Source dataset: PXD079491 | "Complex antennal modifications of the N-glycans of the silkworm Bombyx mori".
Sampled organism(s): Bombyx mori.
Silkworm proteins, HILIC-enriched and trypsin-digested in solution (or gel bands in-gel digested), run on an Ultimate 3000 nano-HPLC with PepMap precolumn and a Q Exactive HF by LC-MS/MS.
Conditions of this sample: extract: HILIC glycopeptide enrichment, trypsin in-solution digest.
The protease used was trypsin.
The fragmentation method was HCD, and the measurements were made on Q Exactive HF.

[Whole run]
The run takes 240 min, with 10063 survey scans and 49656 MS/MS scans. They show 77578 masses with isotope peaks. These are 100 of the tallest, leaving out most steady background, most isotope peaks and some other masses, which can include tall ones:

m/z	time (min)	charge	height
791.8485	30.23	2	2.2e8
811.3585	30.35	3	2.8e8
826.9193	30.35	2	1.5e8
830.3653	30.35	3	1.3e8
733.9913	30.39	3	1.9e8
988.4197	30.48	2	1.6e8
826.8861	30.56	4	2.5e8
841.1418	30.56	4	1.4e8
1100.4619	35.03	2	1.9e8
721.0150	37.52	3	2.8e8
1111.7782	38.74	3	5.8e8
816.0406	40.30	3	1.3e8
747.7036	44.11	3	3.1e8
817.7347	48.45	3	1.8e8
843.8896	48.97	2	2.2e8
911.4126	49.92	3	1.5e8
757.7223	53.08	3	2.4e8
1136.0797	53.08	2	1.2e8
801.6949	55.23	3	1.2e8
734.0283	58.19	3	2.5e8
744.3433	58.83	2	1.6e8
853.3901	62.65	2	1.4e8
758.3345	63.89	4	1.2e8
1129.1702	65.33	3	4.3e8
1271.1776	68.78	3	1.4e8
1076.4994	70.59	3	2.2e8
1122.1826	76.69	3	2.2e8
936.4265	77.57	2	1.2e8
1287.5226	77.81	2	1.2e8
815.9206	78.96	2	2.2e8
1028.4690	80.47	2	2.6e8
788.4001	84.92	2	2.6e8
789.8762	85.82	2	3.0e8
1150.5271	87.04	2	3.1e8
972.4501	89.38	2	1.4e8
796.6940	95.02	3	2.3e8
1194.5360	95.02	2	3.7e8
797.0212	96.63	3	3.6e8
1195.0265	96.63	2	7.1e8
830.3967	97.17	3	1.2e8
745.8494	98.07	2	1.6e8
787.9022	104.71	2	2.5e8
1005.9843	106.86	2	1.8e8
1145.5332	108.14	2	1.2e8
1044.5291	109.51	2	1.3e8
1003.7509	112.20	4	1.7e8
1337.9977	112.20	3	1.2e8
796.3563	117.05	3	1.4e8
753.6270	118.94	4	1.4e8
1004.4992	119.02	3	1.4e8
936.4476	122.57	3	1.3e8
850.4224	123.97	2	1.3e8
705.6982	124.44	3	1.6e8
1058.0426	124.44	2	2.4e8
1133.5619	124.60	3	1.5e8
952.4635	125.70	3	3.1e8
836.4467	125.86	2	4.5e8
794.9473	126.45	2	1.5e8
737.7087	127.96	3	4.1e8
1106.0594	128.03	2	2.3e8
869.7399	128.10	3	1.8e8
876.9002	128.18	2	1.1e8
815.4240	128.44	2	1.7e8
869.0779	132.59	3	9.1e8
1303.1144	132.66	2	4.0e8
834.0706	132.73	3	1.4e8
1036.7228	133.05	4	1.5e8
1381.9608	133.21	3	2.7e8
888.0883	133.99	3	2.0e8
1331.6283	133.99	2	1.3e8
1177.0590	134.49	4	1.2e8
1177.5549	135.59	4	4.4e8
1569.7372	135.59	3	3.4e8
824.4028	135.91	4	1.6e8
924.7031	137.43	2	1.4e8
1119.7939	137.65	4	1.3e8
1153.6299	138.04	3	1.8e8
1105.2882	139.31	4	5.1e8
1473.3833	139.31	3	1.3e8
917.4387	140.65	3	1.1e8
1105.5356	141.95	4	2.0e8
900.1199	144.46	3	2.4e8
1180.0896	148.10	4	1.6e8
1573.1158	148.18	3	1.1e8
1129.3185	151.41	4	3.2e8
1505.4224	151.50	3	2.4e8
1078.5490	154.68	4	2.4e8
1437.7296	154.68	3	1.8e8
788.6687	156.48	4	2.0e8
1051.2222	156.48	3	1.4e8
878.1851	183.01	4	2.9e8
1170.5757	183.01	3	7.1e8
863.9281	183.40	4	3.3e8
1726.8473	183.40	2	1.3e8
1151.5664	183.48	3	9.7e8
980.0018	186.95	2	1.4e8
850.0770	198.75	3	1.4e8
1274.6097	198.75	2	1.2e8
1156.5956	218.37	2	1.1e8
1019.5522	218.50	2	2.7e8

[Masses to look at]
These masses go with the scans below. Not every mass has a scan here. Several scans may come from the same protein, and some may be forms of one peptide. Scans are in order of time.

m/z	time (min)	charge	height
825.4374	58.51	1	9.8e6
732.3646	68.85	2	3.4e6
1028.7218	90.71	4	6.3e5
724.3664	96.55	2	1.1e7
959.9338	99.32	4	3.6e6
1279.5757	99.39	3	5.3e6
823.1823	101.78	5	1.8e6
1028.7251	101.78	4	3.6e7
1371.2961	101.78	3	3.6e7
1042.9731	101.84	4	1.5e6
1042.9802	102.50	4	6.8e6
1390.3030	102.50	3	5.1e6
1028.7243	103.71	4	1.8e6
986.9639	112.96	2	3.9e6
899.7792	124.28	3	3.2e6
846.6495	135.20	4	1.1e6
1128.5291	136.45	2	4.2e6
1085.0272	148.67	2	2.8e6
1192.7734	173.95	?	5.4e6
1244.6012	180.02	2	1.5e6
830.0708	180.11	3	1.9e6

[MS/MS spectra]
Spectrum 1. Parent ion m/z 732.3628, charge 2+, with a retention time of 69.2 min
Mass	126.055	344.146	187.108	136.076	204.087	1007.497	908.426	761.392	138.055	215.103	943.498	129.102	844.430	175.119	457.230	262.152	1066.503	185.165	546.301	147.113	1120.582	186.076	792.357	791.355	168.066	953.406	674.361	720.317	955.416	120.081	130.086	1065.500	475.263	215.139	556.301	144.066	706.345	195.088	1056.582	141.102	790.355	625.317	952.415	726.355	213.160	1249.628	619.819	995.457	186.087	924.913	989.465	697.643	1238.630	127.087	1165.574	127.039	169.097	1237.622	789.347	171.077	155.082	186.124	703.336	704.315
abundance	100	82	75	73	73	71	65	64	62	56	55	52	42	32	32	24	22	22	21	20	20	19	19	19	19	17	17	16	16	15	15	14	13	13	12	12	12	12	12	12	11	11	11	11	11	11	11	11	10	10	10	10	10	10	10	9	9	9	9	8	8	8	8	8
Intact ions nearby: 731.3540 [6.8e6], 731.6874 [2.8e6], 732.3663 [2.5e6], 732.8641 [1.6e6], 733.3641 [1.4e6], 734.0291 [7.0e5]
Rank 1: DVEIVM(ox)SQANVSR (almost certain, 99%)
Source protein: Nascent polypeptide associated complex protein alpha subunit (732899, Q1HQ81)
Peak identities:
mz,ion
175.119,y1 +R
262.152,y2 +S
475.263,y4 +NV
546.301,y5 +A
674.361,y6 +Q
761.392,y7 +S
908.426,y8 +M(ox)
1007.497,y9 +V
1120.582,y10 +I
1249.628,y11 +E
625.317,y11^2
215.103,b2 +DV
344.146,b3 +E
457.230,b4 +I
556.301,b5 +V
703.336,b6 +M(ox)
989.465,b9 +SQA
844.430,y8-64
943.498,y9-64
1056.582,y10-64
187.108,a2
185.165,int(IV-28)
186.087,int(AN)
213.160,int(IV)

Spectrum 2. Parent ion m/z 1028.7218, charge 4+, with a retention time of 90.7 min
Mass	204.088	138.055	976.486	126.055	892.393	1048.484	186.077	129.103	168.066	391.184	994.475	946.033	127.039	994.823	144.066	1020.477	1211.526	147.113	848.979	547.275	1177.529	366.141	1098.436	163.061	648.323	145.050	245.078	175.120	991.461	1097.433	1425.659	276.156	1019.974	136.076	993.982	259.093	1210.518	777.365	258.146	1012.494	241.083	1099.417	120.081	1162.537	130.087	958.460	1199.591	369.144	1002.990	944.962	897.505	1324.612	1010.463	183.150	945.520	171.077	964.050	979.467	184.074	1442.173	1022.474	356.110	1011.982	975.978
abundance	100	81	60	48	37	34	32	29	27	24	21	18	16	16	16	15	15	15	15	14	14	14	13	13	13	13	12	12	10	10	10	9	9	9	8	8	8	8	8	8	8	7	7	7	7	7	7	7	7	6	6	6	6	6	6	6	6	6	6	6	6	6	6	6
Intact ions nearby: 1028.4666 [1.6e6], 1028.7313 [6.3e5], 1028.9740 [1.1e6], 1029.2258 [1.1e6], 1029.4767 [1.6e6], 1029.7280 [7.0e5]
Rank 1: FKAPETTATGNDASTTGTTVAPIAEEEDEEGVDETGVDEK (highly likely, 90%)
Source protein: Nascent polypeptide associated complex protein alpha subunit (732899, Q1HQ81)
Peak identities:
mz,ion
147.113,y1 +K
276.156,y2 +E
391.184,y3 +D
547.275,y5 +GV
648.323,y6 +T
777.365,y7 +E
892.393,y8 +D
991.461,y9 +V
1048.484,y10 +G
1177.529,y11 +E
1011.982,b21^2
129.103,y1-18
130.087,y1-17
258.146,y2-18
1002.990,b21-18^2
120.081,Imm-F

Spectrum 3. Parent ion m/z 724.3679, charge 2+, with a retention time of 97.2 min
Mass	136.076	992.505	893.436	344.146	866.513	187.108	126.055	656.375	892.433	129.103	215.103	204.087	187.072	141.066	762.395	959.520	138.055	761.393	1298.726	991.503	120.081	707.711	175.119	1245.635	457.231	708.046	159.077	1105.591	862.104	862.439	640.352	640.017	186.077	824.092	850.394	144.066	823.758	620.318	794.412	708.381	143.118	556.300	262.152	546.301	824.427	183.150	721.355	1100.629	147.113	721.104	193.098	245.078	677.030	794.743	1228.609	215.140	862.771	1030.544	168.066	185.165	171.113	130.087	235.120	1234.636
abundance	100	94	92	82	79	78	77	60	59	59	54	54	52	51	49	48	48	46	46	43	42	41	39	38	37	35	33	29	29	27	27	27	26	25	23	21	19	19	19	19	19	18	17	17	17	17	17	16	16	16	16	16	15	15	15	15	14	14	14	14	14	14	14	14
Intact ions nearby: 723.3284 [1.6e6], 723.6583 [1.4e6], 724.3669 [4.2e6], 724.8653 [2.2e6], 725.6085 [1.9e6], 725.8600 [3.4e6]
Compared with scan 1, this peptide measures about 15.99 Da lighter. Recurring here: that scan's b2, b3, b4, b5, y1, y2, y5 and y7. Shifted by that mass: scan 1's y8 to 892.433, y9 to 991.503.
Rank 1: DVEIVMSQANVSR (almost certain, 99%)
Source protein: Nascent polypeptide associated complex protein alpha subunit (732899, Q1HQ81)
Peak identities:
mz,ion
175.119,y1 +R
262.152,y2 +S
546.301,y5 +ANV
761.393,y7 +SQ
892.433,y8 +M
991.503,y9 +V
215.103,b2 +DV
344.146,b3 +E
457.231,b4 +I
556.300,b5 +V
187.108,a2

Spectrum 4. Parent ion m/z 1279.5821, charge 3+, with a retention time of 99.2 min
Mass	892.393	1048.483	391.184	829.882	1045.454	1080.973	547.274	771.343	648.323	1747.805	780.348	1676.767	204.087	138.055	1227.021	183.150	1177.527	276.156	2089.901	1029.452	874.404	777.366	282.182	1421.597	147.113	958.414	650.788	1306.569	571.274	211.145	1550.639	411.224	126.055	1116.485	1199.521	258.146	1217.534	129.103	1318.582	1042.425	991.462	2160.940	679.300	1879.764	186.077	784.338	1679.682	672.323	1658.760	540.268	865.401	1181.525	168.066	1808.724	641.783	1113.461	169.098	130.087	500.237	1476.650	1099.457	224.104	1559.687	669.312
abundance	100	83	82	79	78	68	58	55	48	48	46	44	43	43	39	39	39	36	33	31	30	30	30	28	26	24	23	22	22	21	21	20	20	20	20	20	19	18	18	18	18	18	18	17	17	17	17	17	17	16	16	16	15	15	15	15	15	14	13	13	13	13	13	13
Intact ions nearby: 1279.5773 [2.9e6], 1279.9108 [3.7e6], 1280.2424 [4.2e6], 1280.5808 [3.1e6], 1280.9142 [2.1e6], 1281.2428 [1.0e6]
Compared with scan 2, this peptide measures about 275.13 Da lighter. Shared peaks include scan 2's y3, y5, y6, y7, y8, y9, y10 and y11.
Rank 1: APETTATGNDASTTGTTVAPIAEEEDEEGVDETGVDEK (almost certain, 99%)
Source protein: Nascent polypeptide associated complex protein alpha subunit (732899, Q1HQ81)
Peak identities:
mz,ion
147.113,y1 +K
276.156,y2 +E
391.184,y3 +D
547.274,y5 +GV
648.323,y6 +T
777.366,y7 +E
892.393,y8 +D
991.462,y9 +V
1048.483,y10 +G
1177.527,y11 +E
1306.569,y12 +E
1421.597,y13 +D
1550.639,y14 +E
1679.682,y15 +E
1808.724,y16 +E
1879.764,y17 +A
2089.901,y19 +PI
1045.454,y19^2
2160.940,y20 +A
1080.973,y20^2
169.098,b2 +AP
500.237,b5 +ETT
571.274,b6 +A
672.323,b7 +T
958.414,b10 +GND
1029.452,b11 +A
1116.485,b12 +S
1217.534,b13 +T
1318.582,b14 +T
1476.650,b16 +GT
1676.767,b18 +TV
1747.805,b19 +A
129.103,y1-18
130.087,y1-17
258.146,y2-18
1099.457,b12-17
1199.521,b13-18
1559.687,b17-18
1658.760,b18-18
183.150,int(PI-28)
211.145,int(PI)
282.182,int(API)
411.224,int(PIAE)
540.268,int(PIAEE)
669.312,int(PIAEEE)

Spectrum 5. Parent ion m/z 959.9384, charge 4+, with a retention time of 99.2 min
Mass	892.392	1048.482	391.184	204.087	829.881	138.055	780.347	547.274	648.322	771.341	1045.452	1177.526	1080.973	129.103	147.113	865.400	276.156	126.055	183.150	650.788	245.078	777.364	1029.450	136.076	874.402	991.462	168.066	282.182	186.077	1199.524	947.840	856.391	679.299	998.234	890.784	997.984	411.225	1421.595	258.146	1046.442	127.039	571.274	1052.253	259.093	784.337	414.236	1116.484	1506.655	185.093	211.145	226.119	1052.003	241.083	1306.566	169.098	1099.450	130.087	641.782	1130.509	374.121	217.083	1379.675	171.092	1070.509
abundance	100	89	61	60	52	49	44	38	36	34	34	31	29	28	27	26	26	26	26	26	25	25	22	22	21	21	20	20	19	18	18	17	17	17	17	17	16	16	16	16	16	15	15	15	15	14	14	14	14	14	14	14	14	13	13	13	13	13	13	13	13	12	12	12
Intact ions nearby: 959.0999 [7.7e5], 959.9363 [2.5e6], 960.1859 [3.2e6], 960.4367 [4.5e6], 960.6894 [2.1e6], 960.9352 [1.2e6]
The same neutral mass as scan 4, in a different charge state and at about the same time. The peaks in common include scan 4's y8, y9, y10, y11, y12, y13, y19^2 and y20^2.
Rank 1: APETTATGNDASTTGTTVAPIAEEEDEEGVDETGVDEK (almost certain, 99%)
Source protein: Nascent polypeptide associated complex protein alpha subunit (732899, Q1HQ81)
Peak identities:
mz,ion
147.113,y1 +K
276.156,y2 +E
391.184,y3 +D
547.274,y5 +GV
648.322,y6 +T
777.364,y7 +E
892.392,y8 +D
991.462,y9 +V
1048.482,y10 +G
1177.526,y11 +E
1306.566,y12 +E
1421.595,y13 +D
1045.452,y19^2
1080.973,y20^2 +A
1130.509,y21^2 +V
169.098,b2 +AP
571.274,b6
1029.450,b11
1116.484,b12 +S
129.103,y1-18
130.087,y1-17
258.146,y2-18
1099.450,b12-17
1199.524,b13-18
183.150,int(PI-28)
211.145,int(PI)
217.083,int(ED-28)
241.083,int(EE-18)
245.078,int(ED)
259.093,int(EE)
282.182,int(API)
374.121,int(EED)
411.225,int(PIAE)

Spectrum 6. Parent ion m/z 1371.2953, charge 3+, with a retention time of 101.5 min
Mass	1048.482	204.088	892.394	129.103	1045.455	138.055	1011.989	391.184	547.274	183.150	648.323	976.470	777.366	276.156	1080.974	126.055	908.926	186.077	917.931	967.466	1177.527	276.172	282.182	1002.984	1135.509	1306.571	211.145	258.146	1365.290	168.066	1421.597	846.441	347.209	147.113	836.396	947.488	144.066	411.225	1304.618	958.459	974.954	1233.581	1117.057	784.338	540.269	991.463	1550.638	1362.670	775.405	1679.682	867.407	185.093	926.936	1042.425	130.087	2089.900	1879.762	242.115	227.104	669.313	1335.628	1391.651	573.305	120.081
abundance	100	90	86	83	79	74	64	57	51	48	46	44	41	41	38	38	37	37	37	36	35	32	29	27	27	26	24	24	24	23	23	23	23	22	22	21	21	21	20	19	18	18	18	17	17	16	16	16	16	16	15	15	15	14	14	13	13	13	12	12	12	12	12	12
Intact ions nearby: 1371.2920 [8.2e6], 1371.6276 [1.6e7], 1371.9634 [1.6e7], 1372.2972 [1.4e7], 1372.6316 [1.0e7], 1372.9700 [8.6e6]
Same neutral mass as scan 2, at another charge, but 11 min later. Recurring here: scan 2's y3, y5, y6, y7, y8, y9, y10 and y11.
Rank 1: FKAPETTATGNDASTTGTTVAPIAEEEDEEGVDETGVDEK (almost certain, 99%)
Source protein: Nascent polypeptide associated complex protein alpha subunit (732899, Q1HQ81)
Peak identities:
mz,ion
147.113,y1 +K
276.156,y2 +E
391.184,y3 +D
547.274,y5 +GV
648.323,y6 +T
777.366,y7 +E
892.394,y8 +D
991.463,y9 +V
1048.482,y10 +G
1177.527,y11 +E
1306.571,y12 +E
1421.597,y13 +D
1550.638,y14 +E
1679.682,y15 +E
1879.762,y17 +AE
2089.900,y19 +PI
1045.455,y19^2
1080.974,y20^2 +A
276.172,b2 +FK
347.209,b3 +A
573.305,b5 +PE
775.405,b7 +TT
846.441,b8 +A
947.488,b9 +T
1233.581,b12 +GND
1304.618,b13 +A
1391.651,b14 +S
926.936,b19^2
976.470,b20^2 +V
1011.989,b21^2 +A
1117.057,b23^2 +PI
129.103,y1-18
130.087,y1-17
258.146,y2-18
867.407,b18-18^2
917.931,b19-18^2
967.466,b20-18^2
1002.984,b21-18^2
1365.290,precursor-18^3
183.150,int(PI-28)
211.145,int(PI)
227.104,int(PE)
282.182,int(API)
411.225,int(PIAE)
540.269,int(PIAEE)
669.313,int(PIAEEE)
120.081,Imm-F

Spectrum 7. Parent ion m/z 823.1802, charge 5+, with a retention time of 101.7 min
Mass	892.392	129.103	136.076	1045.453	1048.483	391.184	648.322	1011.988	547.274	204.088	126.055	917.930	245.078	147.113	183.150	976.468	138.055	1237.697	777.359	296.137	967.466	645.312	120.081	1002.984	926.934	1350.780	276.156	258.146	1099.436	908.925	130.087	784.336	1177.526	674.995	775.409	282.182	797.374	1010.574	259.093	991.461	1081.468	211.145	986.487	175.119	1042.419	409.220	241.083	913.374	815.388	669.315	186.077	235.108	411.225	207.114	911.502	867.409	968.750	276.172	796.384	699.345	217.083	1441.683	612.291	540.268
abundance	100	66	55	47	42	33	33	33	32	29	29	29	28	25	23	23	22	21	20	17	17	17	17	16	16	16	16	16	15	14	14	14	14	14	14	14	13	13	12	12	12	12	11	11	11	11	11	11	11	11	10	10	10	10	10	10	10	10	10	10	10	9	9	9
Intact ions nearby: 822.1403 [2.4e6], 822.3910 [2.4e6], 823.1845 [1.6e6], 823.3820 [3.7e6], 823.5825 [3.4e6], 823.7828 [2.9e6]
The same neutral mass as scan 6, in a different charge state and at about the same time. The peaks in common include that scan's y5, y6, y7, y8, y9, y10, y11 and y19^2.
Rank 1: FKAPETTATGNDASTTGTTVAPIAEEEDEEGVDETGVDEK (highly likely, 90%)
Source protein: Nascent polypeptide associated complex protein alpha subunit (732899, Q1HQ81)
Peak identities:
mz,ion
147.113,y1 +K
276.156,y2 +E
391.184,y3 +D
547.274,y5 +GV
648.322,y6 +T
777.359,y7 +E
892.392,y8 +D
991.461,y9 +V
1048.483,y10 +G
1177.526,y11 +E
1045.453,y19^2
276.172,b2 +FK
797.374,b16^2
926.934,b19^2 +GTT
976.468,b20^2 +V
1011.988,b21^2 +A
129.103,y1-18
130.087,y1-17
258.146,y2-18
867.409,b18-18^2
917.930,b19-18^2
967.466,b20-18^2
1002.984,b21-18^2
183.150,int(PI-28)
211.145,int(PI)
217.083,int(ED-28)
241.083,int(EE-18)
245.078,int(ED)
259.093,int(EE)
282.182,int(API)
411.225,int(PIAE)
540.268,int(PIAEE)
669.315,int(PIAEEE)
120.081,Imm-F

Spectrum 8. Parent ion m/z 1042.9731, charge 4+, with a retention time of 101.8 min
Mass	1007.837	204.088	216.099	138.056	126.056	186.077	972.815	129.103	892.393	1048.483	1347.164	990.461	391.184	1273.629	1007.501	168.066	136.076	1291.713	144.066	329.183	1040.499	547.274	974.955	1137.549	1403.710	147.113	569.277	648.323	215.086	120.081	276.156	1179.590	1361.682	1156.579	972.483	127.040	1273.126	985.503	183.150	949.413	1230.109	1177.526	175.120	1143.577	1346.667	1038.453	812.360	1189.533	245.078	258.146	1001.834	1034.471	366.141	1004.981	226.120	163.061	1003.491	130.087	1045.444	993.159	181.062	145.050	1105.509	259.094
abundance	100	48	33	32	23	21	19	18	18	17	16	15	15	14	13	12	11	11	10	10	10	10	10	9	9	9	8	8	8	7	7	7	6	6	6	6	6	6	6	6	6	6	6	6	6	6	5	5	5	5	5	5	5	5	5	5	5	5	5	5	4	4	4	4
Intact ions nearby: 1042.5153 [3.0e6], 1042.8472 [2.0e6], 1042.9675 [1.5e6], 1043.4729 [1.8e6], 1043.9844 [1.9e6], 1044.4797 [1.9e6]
Rank 1: unidentified

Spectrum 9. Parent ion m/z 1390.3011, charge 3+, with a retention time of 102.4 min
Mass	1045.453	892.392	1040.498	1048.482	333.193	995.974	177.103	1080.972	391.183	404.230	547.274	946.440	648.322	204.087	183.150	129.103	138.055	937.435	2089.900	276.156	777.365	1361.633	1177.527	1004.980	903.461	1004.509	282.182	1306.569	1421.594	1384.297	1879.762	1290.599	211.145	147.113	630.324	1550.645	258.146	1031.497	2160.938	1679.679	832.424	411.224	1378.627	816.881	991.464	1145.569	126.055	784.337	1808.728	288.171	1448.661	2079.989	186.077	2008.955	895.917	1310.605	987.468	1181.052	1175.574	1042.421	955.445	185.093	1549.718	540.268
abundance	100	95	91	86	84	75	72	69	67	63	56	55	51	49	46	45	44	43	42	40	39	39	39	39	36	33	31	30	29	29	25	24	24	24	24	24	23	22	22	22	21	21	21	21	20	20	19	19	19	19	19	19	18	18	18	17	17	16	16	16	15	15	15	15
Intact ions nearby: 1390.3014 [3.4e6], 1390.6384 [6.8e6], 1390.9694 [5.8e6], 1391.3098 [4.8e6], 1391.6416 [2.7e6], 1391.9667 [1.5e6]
Rank 1: FK(cam)APETTATGNDASTTGTTVAPIAEEEDEEGVDETGVDEK (less likely, 30%); (cam)-FKAPETTATGNDASTTGTTVAPIAEEEDEEGVDETGVDEK (less likely, 20%); something unlisted (about even, 50%)
Same sequence; the site is what is uncertain.
Source protein: Nascent polypeptide associated complex protein alpha subunit (732899, Q1HQ81), if the peptide is right
Peak identities, taking the likeliest candidate:
mz,ion
147.113,y1 +K
276.156,y2 +E
391.183,y3 +D
547.274,y5 +GV
648.322,y6 +T
777.365,y7 +E
892.392,y8 +D
991.464,y9 +V
1048.482,y10 +G
1177.527,y11 +E
1306.569,y12 +E
1421.594,y13 +D
1550.645,y14 +E
1679.679,y15 +E
1808.728,y16 +E
1879.762,y17 +A
2089.900,y19 +PI
1045.453,y19^2
2160.938,y20 +A
1080.972,y20^2
333.193,b2 +FK(cam)
404.230,b3 +A
630.324,b5 +PE
832.424,b7 +TT
903.461,b8 +A
1004.509,b9 +T
1175.574,b11 +GN
1290.599,b12 +D
1361.633,b13 +A
1448.661,b14 +S
1549.718,b15 +T
955.445,b19^2
2008.955,b20 +V
1004.980,b20^2
2079.989,b21 +A
1040.498,b21^2
1145.569,b23^2 +PI
129.103,y1-18
258.146,y2-18
816.881,b16-18^2
895.917,b18-18^2
946.440,b19-18^2
995.974,b20-18^2
1031.497,b21-18^2
1384.297,precursor-18^3
183.150,int(PI-28)
211.145,int(PI)
282.182,int(API)
411.224,int(PIAE)
540.268,int(PIAEE)

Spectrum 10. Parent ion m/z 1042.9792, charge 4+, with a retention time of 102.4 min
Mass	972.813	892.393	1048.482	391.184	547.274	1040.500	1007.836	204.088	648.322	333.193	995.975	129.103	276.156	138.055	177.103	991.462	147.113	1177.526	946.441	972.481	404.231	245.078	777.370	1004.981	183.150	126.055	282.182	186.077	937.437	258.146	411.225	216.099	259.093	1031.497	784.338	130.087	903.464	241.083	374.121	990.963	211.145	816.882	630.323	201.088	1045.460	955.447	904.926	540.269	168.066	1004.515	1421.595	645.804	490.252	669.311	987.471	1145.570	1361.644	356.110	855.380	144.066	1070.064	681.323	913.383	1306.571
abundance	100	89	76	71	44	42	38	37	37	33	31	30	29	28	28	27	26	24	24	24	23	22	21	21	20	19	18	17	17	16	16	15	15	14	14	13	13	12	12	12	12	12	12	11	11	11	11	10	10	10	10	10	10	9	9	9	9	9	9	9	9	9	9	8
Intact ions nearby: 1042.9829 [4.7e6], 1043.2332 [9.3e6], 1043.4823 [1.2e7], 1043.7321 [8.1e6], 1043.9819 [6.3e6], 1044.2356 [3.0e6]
Rank 1: (cam)-FKAPETTATGNDASTTGTTVAPIAEEEDEEGVDETGVDEK (about even, 40%); FK(cam)APETTATGNDASTTGTTVAPIAEEEDEEGVDETGVDEK (less likely, 20%); something unlisted (about even, 40%)
Same sequence; the site is what is uncertain.
Source protein: Nascent polypeptide associated complex protein alpha subunit (732899, Q1HQ81), if the peptide is right
Peak identities, taking the likeliest candidate:
mz,ion
147.113,y1 +K
276.156,y2 +E
391.184,y3 +D
490.252,y4 +V
547.274,y5 +G
648.322,y6 +T
777.370,y7 +E
892.393,y8 +D
991.462,y9 +V
1048.482,y10 +G
1177.526,y11 +E
1306.571,y12 +E
1421.595,y13 +D
1045.460,y19^2
333.193,b2 +(cam)-FK
404.231,b3 +A
630.323,b5 +PE
903.464,b8 +TTA
1004.515,b9 +T
645.804,b12^2 +GND
1361.644,b13 +A
681.323,b13^2
904.926,b18^2
955.447,b19^2 +T
1004.981,b20^2 +V
1040.500,b21^2 +A
1145.570,b23^2 +PI
129.103,y1-18
130.087,y1-17
258.146,y2-18
816.882,b16-18^2
946.441,b19-18^2
995.975,b20-18^2
1031.497,b21-18^2
177.103,a1
183.150,int(PI-28)
201.088,int(AE)
211.145,int(PI)
241.083,int(EE-18)
245.078,int(ED)
259.093,int(EE)
282.182,int(API)
356.110,int(EED-18)
374.121,int(EED)
411.225,int(PIAE)
540.269,int(PIAEE)
669.311,int(PIAEEE)

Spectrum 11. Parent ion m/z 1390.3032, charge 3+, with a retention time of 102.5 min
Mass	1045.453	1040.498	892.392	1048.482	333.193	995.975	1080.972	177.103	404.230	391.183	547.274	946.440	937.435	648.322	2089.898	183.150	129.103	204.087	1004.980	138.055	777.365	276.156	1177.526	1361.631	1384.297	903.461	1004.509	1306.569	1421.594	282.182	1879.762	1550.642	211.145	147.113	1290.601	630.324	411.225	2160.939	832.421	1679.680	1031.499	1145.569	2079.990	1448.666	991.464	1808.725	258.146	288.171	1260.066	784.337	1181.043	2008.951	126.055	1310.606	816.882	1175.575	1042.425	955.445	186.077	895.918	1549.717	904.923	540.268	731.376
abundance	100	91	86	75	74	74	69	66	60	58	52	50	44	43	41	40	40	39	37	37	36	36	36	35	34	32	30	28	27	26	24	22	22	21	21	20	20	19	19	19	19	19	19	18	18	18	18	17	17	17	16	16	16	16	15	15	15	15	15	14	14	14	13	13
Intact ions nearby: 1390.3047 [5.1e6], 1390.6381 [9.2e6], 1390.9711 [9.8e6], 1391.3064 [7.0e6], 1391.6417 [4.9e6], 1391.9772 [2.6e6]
Rank 1: FK(cam)APETTATGNDASTTGTTVAPIAEEEDEEGVDETGVDEK (less likely, 35%); (cam)-FKAPETTATGNDASTTGTTVAPIAEEEDEEGVDETGVDEK (less likely, 20%); something unlisted (about even, 45%)
Same sequence; the site is what is uncertain.
Source protein: Nascent polypeptide associated complex protein alpha subunit (732899, Q1HQ81), if the peptide is right
Peak identities, taking the likeliest candidate:
mz,ion
147.113,y1 +K
276.156,y2 +E
391.183,y3 +D
547.274,y5 +GV
648.322,y6 +T
777.365,y7 +E
892.392,y8 +D
991.464,y9 +V
1048.482,y10 +G
1177.526,y11 +E
1306.569,y12 +E
1421.594,y13 +D
1550.642,y14 +E
1679.680,y15 +E
1808.725,y16 +E
1879.762,y17 +A
2089.898,y19 +PI
1045.453,y19^2
2160.939,y20 +A
1080.972,y20^2
1260.066,y24^2
333.193,b2 +FK(cam)
404.230,b3 +A
630.324,b5 +PE
731.376,b6 +T
832.421,b7 +T
903.461,b8 +A
1004.509,b9 +T
1175.575,b11 +GN
1290.601,b12 +D
1361.631,b13 +A
1448.666,b14 +S
1549.717,b15 +T
904.923,b18^2 +TGT
955.445,b19^2 +T
2008.951,b20 +V
1004.980,b20^2
2079.990,b21 +A
1040.498,b21^2
1145.569,b23^2 +PI
129.103,y1-18
258.146,y2-18
816.882,b16-18^2
895.918,b18-18^2
946.440,b19-18^2
995.975,b20-18^2
1031.499,b21-18^2
1384.297,precursor-18^3
183.150,int(PI-28)
211.145,int(PI)
282.182,int(API)
411.225,int(PIAE)
540.268,int(PIAEE)

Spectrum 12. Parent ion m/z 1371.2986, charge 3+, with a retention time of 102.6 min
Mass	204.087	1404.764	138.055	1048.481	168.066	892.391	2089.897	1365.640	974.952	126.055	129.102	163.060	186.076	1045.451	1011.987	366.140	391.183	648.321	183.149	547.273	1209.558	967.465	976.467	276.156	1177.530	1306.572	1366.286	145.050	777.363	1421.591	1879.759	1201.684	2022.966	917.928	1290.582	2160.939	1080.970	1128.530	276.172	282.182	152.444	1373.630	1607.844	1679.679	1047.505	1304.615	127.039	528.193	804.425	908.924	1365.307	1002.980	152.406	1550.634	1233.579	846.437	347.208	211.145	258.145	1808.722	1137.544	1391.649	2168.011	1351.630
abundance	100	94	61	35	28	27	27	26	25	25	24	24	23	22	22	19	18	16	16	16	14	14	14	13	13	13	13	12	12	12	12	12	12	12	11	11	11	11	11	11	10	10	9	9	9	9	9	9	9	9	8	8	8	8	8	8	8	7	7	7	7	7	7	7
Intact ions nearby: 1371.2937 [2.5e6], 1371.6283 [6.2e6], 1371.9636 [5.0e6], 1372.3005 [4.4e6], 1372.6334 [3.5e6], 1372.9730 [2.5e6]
The same neutral mass as scan 7, at another charge. The peaks in common include scan 7's y3, y5, y6, y7, y8, y10, y11 and y19^2.
Rank 1: FKAPETTATGNDASTTGTTVAPIAEEEDEEGVDETGVDEK (almost certain, 99%)
Source protein: Nascent polypeptide associated complex protein alpha subunit (732899, Q1HQ81)
Peak identities:
mz,ion
276.156,y2 +EK
391.183,y3 +D
547.273,y5 +GV
648.321,y6 +T
777.363,y7 +E
892.391,y8 +D
1048.481,y10 +GV
1177.530,y11 +E
1306.572,y12 +E
1421.591,y13 +D
1550.634,y14 +E
1679.679,y15 +E
1808.722,y16 +E
1879.759,y17 +A
2089.897,y19 +PI
1045.451,y19^2
2160.939,y20 +A
1080.970,y20^2
276.172,b2 +FK
347.208,b3 +A
846.437,b8
1233.579,b12
1304.615,b13 +A
1391.649,b14 +S
976.467,b20^2
2022.966,b21 +A
1011.987,b21^2
129.102,y1-18
258.145,y2-18
1373.630,b14-18
917.928,b19-18^2
967.465,b20-18^2
1002.980,b21-18^2
183.149,int(PI-28)
211.145,int(PI)
282.182,int(API)

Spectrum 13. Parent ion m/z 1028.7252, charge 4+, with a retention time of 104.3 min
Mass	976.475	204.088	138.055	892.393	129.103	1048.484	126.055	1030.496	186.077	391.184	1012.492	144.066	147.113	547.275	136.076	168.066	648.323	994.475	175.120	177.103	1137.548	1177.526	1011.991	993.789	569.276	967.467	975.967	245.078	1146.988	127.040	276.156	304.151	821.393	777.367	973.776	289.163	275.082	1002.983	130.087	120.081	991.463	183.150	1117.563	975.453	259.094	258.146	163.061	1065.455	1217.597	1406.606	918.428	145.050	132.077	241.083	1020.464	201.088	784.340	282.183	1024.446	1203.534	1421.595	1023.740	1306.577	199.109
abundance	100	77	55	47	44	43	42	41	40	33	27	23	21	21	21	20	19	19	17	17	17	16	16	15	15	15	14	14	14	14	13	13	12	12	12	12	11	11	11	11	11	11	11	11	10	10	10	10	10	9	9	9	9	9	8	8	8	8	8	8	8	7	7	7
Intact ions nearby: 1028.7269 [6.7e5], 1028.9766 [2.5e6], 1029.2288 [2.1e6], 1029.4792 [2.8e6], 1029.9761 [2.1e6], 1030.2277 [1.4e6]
Same neutral mass as scan 12, at another charge, but 2 min later. The peaks in common include scan 12's y5, y6, y7, y8, y10, y11, y12 and y13.
Rank 1: FKAPETTATGNDASTTGTTVAPIAEEEDEEGVDETGVDEK (highly likely, 90%)
Source protein: Nascent polypeptide associated complex protein alpha subunit (732899, Q1HQ81)
Peak identities:
mz,ion
147.113,y1 +K
276.156,y2 +E
391.184,y3 +D
547.275,y5 +GV
648.323,y6 +T
777.367,y7 +E
892.393,y8 +D
991.463,y9 +V
1048.484,y10 +G
1177.526,y11 +E
1306.577,y12 +E
1421.595,y13 +D
976.475,b20^2
1011.991,b21^2 +A
129.103,y1-18
130.087,y1-17
258.146,y2-18
918.428,b19-17^2
967.467,b20-18^2
1002.983,b21-18^2
282.183,int(API)
120.081,Imm-F
1012.492,b21^2 isotope

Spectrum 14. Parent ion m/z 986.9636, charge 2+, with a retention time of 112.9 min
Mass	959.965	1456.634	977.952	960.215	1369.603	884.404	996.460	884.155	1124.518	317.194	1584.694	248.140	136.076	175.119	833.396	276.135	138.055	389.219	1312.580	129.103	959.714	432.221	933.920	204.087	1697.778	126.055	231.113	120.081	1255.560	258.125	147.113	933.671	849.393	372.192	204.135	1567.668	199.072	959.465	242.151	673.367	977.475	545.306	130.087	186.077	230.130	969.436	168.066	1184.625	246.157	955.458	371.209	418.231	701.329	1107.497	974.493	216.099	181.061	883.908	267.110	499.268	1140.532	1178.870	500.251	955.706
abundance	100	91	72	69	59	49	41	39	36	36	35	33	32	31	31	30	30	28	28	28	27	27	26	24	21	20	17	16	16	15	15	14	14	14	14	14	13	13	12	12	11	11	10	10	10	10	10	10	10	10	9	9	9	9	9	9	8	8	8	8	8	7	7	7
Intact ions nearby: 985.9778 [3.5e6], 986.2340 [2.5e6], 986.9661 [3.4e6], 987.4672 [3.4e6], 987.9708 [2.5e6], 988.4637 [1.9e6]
Rank 1: QFLQSGGMQYC(cam)QIDAAR (almost certain, 99%)
Source protein: Mitochondrial enolase superfamily member 1 (A0A8R1WM62)
Peak identities:
mz,ion
175.119,y1 +R
246.157,y2 +A
317.194,y3 +A
432.221,y4 +D
545.306,y5 +I
673.367,y6 +Q
833.396,y7 +C(cam)
996.460,y8 +Y
1124.518,y9 +Q
1255.560,y10 +M
1312.580,y11 +G
1369.603,y12 +G
1456.634,y13 +S
1584.694,y14 +Q
1697.778,y15 +L
276.135,b2 +QF
389.219,b3 +L
849.393,b8
1107.497,y9-17
1567.668,y14-17
258.125,b2-18
371.209,b3-18
372.192,b3-17
499.268,b4-18
500.251,b4-17
701.329,b7-17
248.140,a2
977.952,precursor-18^2
216.099,int(QS)
242.151,int(LQ)
120.081,Imm-F
136.076,Imm-Y

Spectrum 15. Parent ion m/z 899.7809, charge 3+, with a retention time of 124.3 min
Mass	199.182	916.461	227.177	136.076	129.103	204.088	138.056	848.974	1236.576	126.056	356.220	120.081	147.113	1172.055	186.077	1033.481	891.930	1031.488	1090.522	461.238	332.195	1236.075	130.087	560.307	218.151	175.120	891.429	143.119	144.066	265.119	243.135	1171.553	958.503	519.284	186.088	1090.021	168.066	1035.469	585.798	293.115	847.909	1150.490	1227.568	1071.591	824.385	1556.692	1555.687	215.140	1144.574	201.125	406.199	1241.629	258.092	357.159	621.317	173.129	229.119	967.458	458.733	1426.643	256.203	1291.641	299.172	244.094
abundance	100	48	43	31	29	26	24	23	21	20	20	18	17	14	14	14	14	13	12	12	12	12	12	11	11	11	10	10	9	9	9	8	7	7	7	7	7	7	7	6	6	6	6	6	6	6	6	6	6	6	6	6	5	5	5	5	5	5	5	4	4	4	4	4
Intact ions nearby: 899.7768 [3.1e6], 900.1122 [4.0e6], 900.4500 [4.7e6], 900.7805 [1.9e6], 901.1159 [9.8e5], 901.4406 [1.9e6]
Rank 1: LIEYIDQQHEHFIDPC(cam)VVENAK (almost certain, 99%)
Source protein: Mitochondrial enolase superfamily member 1 (A0A8R1WM62)
Peak identities:
mz,ion
147.113,y1 +K
218.151,y2 +A
332.195,y3 +N
461.238,y4 +E
560.307,y5 +V
916.461,y8 +PC(cam)V
458.733,y8^2
1031.488,y9 +D
1144.574,y10 +I
1291.641,y11 +F
847.909,y14^2 +HEH
1033.481,y17^2 +DQQ
1090.021,y18^2 +I
1171.553,y19^2 +Y
1236.075,y20^2 +E
824.385,y20^3
227.177,b2 +LI
356.220,b3 +E
519.284,b4 +Y
891.429,b14^2
129.103,y1-18
130.087,y1-17
201.125,y2-17
967.458,y16-17^2
1227.568,y20-17^2
199.182,a2
186.088,int(NA)
215.140,int(IE-28)
229.119,int(ID)
243.135,int(IE)
244.094,int(DQ)
258.092,int(PC(cam))
265.119,int(EY-28)
293.115,int(EY)
357.159,int(PC(cam)V)
406.199,int(IEY)
120.081,Imm-F
136.076,Imm-Y
891.930,b14^2 isotope
1090.522,y18^2 isotope
1172.055,y19^2 isotope
1236.576,y20^2 isotope

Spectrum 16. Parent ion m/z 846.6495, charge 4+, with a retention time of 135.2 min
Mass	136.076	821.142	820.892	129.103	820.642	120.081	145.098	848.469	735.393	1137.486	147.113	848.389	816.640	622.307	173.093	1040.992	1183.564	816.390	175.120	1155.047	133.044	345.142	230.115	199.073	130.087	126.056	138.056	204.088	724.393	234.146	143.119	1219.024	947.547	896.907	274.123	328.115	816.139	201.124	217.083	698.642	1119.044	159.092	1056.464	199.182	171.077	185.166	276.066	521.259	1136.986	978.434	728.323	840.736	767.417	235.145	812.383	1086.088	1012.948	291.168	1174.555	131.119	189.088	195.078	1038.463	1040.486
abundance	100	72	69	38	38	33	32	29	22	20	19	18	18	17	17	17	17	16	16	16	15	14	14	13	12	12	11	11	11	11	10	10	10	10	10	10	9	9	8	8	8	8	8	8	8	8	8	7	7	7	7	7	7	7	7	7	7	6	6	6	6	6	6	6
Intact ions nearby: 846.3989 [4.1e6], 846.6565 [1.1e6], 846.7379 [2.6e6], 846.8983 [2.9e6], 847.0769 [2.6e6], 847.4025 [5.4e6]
Rank 1: FPTSLGGHGSDAVHTDPDYSC(cam)AYVIITTESGK via the M+1 peak (highly likely, 90%)
Source protein: Mitochondrial enolase superfamily member 1 (A0A8R1WM62)
Peak identities:
mz,ion
147.113,y1 +K
291.168,y3 +SG
521.259,y5 +TE
622.307,y6 +T
735.393,y7 +I
848.469,y8 +I
947.547,y9 +V
1136.986,b22^2
129.103,y1-18
130.087,y1-17
1155.047,y21-18^2
1038.463,b11-18
328.115,int(DPD)
120.081,Imm-F
133.044,Imm-C(cam)
136.076,Imm-Y
1137.486,b22^2 isotope

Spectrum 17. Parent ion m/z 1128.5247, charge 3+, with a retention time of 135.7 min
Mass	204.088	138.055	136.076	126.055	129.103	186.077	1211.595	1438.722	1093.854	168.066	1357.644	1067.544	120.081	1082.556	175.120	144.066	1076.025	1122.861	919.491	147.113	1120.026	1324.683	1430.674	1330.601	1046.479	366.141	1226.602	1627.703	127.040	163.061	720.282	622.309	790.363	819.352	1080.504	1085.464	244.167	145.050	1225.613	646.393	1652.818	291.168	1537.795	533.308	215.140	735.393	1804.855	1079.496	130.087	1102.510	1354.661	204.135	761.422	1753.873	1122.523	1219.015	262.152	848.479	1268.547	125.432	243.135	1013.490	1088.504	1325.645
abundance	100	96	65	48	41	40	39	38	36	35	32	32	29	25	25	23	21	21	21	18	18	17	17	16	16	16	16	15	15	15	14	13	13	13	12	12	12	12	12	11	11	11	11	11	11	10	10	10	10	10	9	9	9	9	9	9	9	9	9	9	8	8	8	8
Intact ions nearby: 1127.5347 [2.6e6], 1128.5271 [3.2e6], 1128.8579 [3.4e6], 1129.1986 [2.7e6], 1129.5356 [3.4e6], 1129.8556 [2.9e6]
Rank 1: FPTSLGGHGSDAVHTDPDYSC(cam)AYVIITTESGK via the M+1 peak (highly likely, 90%)
Source protein: Mitochondrial enolase superfamily member 1 (A0A8R1WM62)
Peak identities:
mz,ion
147.113,y1 +K
204.135,y2 +G
291.168,y3 +S
622.309,y6 +TTE
735.393,y7 +I
848.479,y8 +I
1226.602,b13
790.363,b16^2 +HTD
129.103,y1-18
130.087,y1-17
1120.026,y20-17^2
1122.523,precursor-17^3
120.081,Imm-F
136.076,Imm-Y
1122.861,precursor-17^3 isotope

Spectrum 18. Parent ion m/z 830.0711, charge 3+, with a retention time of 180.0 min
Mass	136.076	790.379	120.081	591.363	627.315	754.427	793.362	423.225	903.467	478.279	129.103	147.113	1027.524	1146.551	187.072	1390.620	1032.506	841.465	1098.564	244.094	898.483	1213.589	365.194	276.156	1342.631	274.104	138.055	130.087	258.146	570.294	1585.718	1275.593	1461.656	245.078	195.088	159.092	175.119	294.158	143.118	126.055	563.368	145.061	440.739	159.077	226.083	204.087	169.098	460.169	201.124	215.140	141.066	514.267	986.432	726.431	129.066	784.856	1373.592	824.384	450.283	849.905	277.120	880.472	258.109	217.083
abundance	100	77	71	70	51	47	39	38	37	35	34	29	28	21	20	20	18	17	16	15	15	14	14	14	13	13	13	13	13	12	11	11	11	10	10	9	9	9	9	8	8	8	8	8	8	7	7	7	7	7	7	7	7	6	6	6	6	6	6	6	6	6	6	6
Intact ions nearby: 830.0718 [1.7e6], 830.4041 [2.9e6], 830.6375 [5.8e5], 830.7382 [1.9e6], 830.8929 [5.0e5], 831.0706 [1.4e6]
Rank 1: HGVALLYSGEADENEIYGFFEK (almost certain, 99%)
Source protein: RNase H type-1 domain-containing protein (A0A8R2QTS7)
Peak identities:
mz,ion
147.113,y1 +K
276.156,y2 +E
423.225,y3 +F
570.294,y4 +F
627.315,y5 +G
790.379,y6 +Y
903.467,y7 +I
1032.506,y8 +E
1146.551,y9 +N
1275.593,y10 +E
1390.620,y11 +D
1461.656,y12 +A
195.088,b2 +HG
294.158,b3 +V
365.194,b4 +A
478.279,b5 +L
591.363,b6 +L
754.427,b7 +Y
841.465,b8 +S
898.483,b9 +G
1027.524,b10 +E
514.267,b10^2
1098.564,b11 +A
1213.589,b12 +D
1342.631,b13 +E
1585.718,b15 +NE
793.362,b15^2
849.905,b16^2 +I
129.103,y1-18
130.087,y1-17
258.146,y2-18
1373.592,y11-17
880.472,b9-18
440.739,b9-18^2
784.856,b15-17^2
450.283,a5
563.368,a6
726.431,a7
824.384,precursor-17^3
145.061,int(SG)
159.077,int(GE-28)
187.072,int(GE)
217.083,int(DE-28)
226.083,int(EN-18)
244.094,int(EN)
245.078,int(DE)
258.109,int(GEA)
274.104,int(SGE)
277.120,int(FE)
120.081,Imm-F
136.076,Imm-Y

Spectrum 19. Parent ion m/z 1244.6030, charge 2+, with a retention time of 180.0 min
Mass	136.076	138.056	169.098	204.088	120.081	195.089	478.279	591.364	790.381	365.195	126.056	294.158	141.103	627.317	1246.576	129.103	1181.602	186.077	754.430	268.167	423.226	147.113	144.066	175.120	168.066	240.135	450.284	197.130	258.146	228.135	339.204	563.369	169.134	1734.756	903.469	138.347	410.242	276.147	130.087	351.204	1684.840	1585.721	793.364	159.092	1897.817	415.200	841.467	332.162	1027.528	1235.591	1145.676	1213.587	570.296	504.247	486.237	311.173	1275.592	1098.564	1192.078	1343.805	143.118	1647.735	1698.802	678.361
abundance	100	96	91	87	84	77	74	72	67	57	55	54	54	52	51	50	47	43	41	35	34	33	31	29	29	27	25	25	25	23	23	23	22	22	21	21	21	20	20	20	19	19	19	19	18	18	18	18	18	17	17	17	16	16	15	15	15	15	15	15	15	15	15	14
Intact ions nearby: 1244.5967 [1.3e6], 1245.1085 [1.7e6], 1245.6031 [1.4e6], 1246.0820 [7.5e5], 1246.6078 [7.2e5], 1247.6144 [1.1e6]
The same neutral mass as scan 18, in a different charge state and at about the same time. Recurring here: scan 18's b15^2, y1, y3, y4, y5, y6, y7 and y10.
Rank 1: HGVALLYSGEADENEIYGFFEK (almost certain, 99%)
Source protein: RNase H type-1 domain-containing protein (A0A8R2QTS7)
Peak identities:
mz,ion
147.113,y1 +K
423.226,y3 +FE
570.296,y4 +F
627.317,y5 +G
790.381,y6 +Y
903.469,y7 +I
1275.592,y10 +ENE
1647.735,y14
1734.756,y15 +S
1897.817,y16 +Y
195.089,b2 +HG
294.158,b3 +V
365.195,b4 +A
478.279,b5 +L
591.364,b6 +L
754.430,b7 +Y
841.467,b8 +S
1027.528,b10 +GE
1098.564,b11 +A
1213.587,b12 +D
1585.721,b15 +ENE
793.364,b15^2
1698.802,b16 +I
129.103,y1-18
130.087,y1-17
258.146,y2-18
276.147,b3-18
450.284,a5
563.369,a6
1235.591,precursor-18^2
228.135,int(GVA)
120.081,Imm-F
136.076,Imm-Y

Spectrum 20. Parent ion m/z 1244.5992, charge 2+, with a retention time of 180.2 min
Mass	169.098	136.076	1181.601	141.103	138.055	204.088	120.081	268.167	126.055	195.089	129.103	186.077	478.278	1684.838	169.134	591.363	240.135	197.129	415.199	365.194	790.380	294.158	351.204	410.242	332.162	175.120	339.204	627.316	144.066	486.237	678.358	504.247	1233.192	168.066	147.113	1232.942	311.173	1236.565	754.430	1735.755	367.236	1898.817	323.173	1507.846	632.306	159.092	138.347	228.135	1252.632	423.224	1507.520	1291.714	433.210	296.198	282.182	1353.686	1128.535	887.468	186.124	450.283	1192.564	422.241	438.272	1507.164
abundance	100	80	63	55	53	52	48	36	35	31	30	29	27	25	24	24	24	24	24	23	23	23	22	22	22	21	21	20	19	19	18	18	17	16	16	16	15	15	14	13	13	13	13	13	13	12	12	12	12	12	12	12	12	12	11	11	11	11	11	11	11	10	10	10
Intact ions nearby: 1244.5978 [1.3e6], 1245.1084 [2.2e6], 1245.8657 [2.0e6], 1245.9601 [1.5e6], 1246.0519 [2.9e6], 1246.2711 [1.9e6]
The same precursor as scan 19 and at about the same time. Shared peaks include scan 19's b4, b5, b6, b7, y1, y3, y5 and y6.
Rank 1: HGVALLYSGEADENEIYGFFEK (highly likely, 90%)
Source protein: RNase H type-1 domain-containing protein (A0A8R2QTS7)
Peak identities:
mz,ion
147.113,y1 +K
423.224,y3 +FE
627.316,y5 +GF
790.380,y6 +Y
195.089,b2 +HG
294.158,b3 +V
365.194,b4 +A
478.278,b5 +L
591.363,b6 +L
754.430,b7 +Y
129.103,y1-18
1128.535,y9-18
450.283,a5
228.135,int(GVA)
120.081,Imm-F
136.076,Imm-Y

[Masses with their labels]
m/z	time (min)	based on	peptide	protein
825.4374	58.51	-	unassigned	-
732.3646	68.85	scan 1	DVEIVM(ox)SQANVSR	Nascent polypeptide associated complex protein alpha subunit (Q1HQ81)
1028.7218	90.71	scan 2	FKAPETTATGNDASTTGTTVAPIAEEEDEEGVDETGVDEK	Nascent polypeptide associated complex protein alpha subunit (Q1HQ81)
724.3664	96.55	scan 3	DVEIVMSQANVSR	Nascent polypeptide associated complex protein alpha subunit (Q1HQ81)
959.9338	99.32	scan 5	APETTATGNDASTTGTTVAPIAEEEDEEGVDETGVDEK	Nascent polypeptide associated complex protein alpha subunit (Q1HQ81)
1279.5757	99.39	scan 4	APETTATGNDASTTGTTVAPIAEEEDEEGVDETGVDEK	Nascent polypeptide associated complex protein alpha subunit (Q1HQ81)
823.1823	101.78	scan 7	FKAPETTATGNDASTTGTTVAPIAEEEDEEGVDETGVDEK	Nascent polypeptide associated complex protein alpha subunit (Q1HQ81)
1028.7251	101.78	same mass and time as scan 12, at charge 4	FKAPETTATGNDASTTGTTVAPIAEEEDEEGVDETGVDEK	Nascent polypeptide associated complex protein alpha subunit (Q1HQ81)
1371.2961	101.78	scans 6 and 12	FKAPETTATGNDASTTGTTVAPIAEEEDEEGVDETGVDEK	Nascent polypeptide associated complex protein alpha subunit (Q1HQ81)
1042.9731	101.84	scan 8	unassigned	-
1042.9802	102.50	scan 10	(cam)-FKAPETTATGNDASTTGTTVAPIAEEEDEEGVDETGVDEK (only a guess)	Nascent polypeptide associated complex protein alpha subunit (Q1HQ81), if the peptide is right
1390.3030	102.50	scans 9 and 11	FK(cam)APETTATGNDASTTGTTVAPIAEEEDEEGVDETGVDEK (only a guess)	Nascent polypeptide associated complex protein alpha subunit (Q1HQ81), if the peptide is right
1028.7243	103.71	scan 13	FKAPETTATGNDASTTGTTVAPIAEEEDEEGVDETGVDEK	Nascent polypeptide associated complex protein alpha subunit (Q1HQ81)
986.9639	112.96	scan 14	QFLQSGGMQYC(cam)QIDAAR	Mitochondrial enolase superfamily member 1 (A0A8R1WM62)
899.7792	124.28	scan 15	LIEYIDQQHEHFIDPC(cam)VVENAK	Mitochondrial enolase superfamily member 1 (A0A8R1WM62)
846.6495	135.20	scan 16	FPTSLGGHGSDAVHTDPDYSC(cam)AYVIITTESGK via the M+1 peak	Mitochondrial enolase superfamily member 1 (A0A8R1WM62)
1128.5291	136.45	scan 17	FPTSLGGHGSDAVHTDPDYSC(cam)AYVIITTESGK via the M+1 peak	Mitochondrial enolase superfamily member 1 (A0A8R1WM62)
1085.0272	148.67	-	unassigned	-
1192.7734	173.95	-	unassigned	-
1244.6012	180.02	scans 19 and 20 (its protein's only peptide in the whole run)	HGVALLYSGEADENEIYGFFEK	RNase H type-1 domain-containing protein (A0A8R2QTS7) (rests on one peptide)
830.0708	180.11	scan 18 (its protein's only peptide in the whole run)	HGVALLYSGEADENEIYGFFEK	RNase H type-1 domain-containing protein (A0A8R2QTS7) (rests on one peptide)

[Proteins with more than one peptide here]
- Scans 1, 2, 3, 4, 5, 6, 7, 12 and 13: 3 peptides of Nascent polypeptide associated complex protein alpha subunit (732899, Q1HQ81). These scans cover residues 136-188 of its 211 residues. Scans 9, 10 and 11 may belong here too.
- Scans 14, 15, 16 and 17: 3 peptides of Mitochondrial enolase superfamily member 1 (A0A8R1WM62). These scans cover residues 21-52, 318-334 and 387-408 of its 457 residues.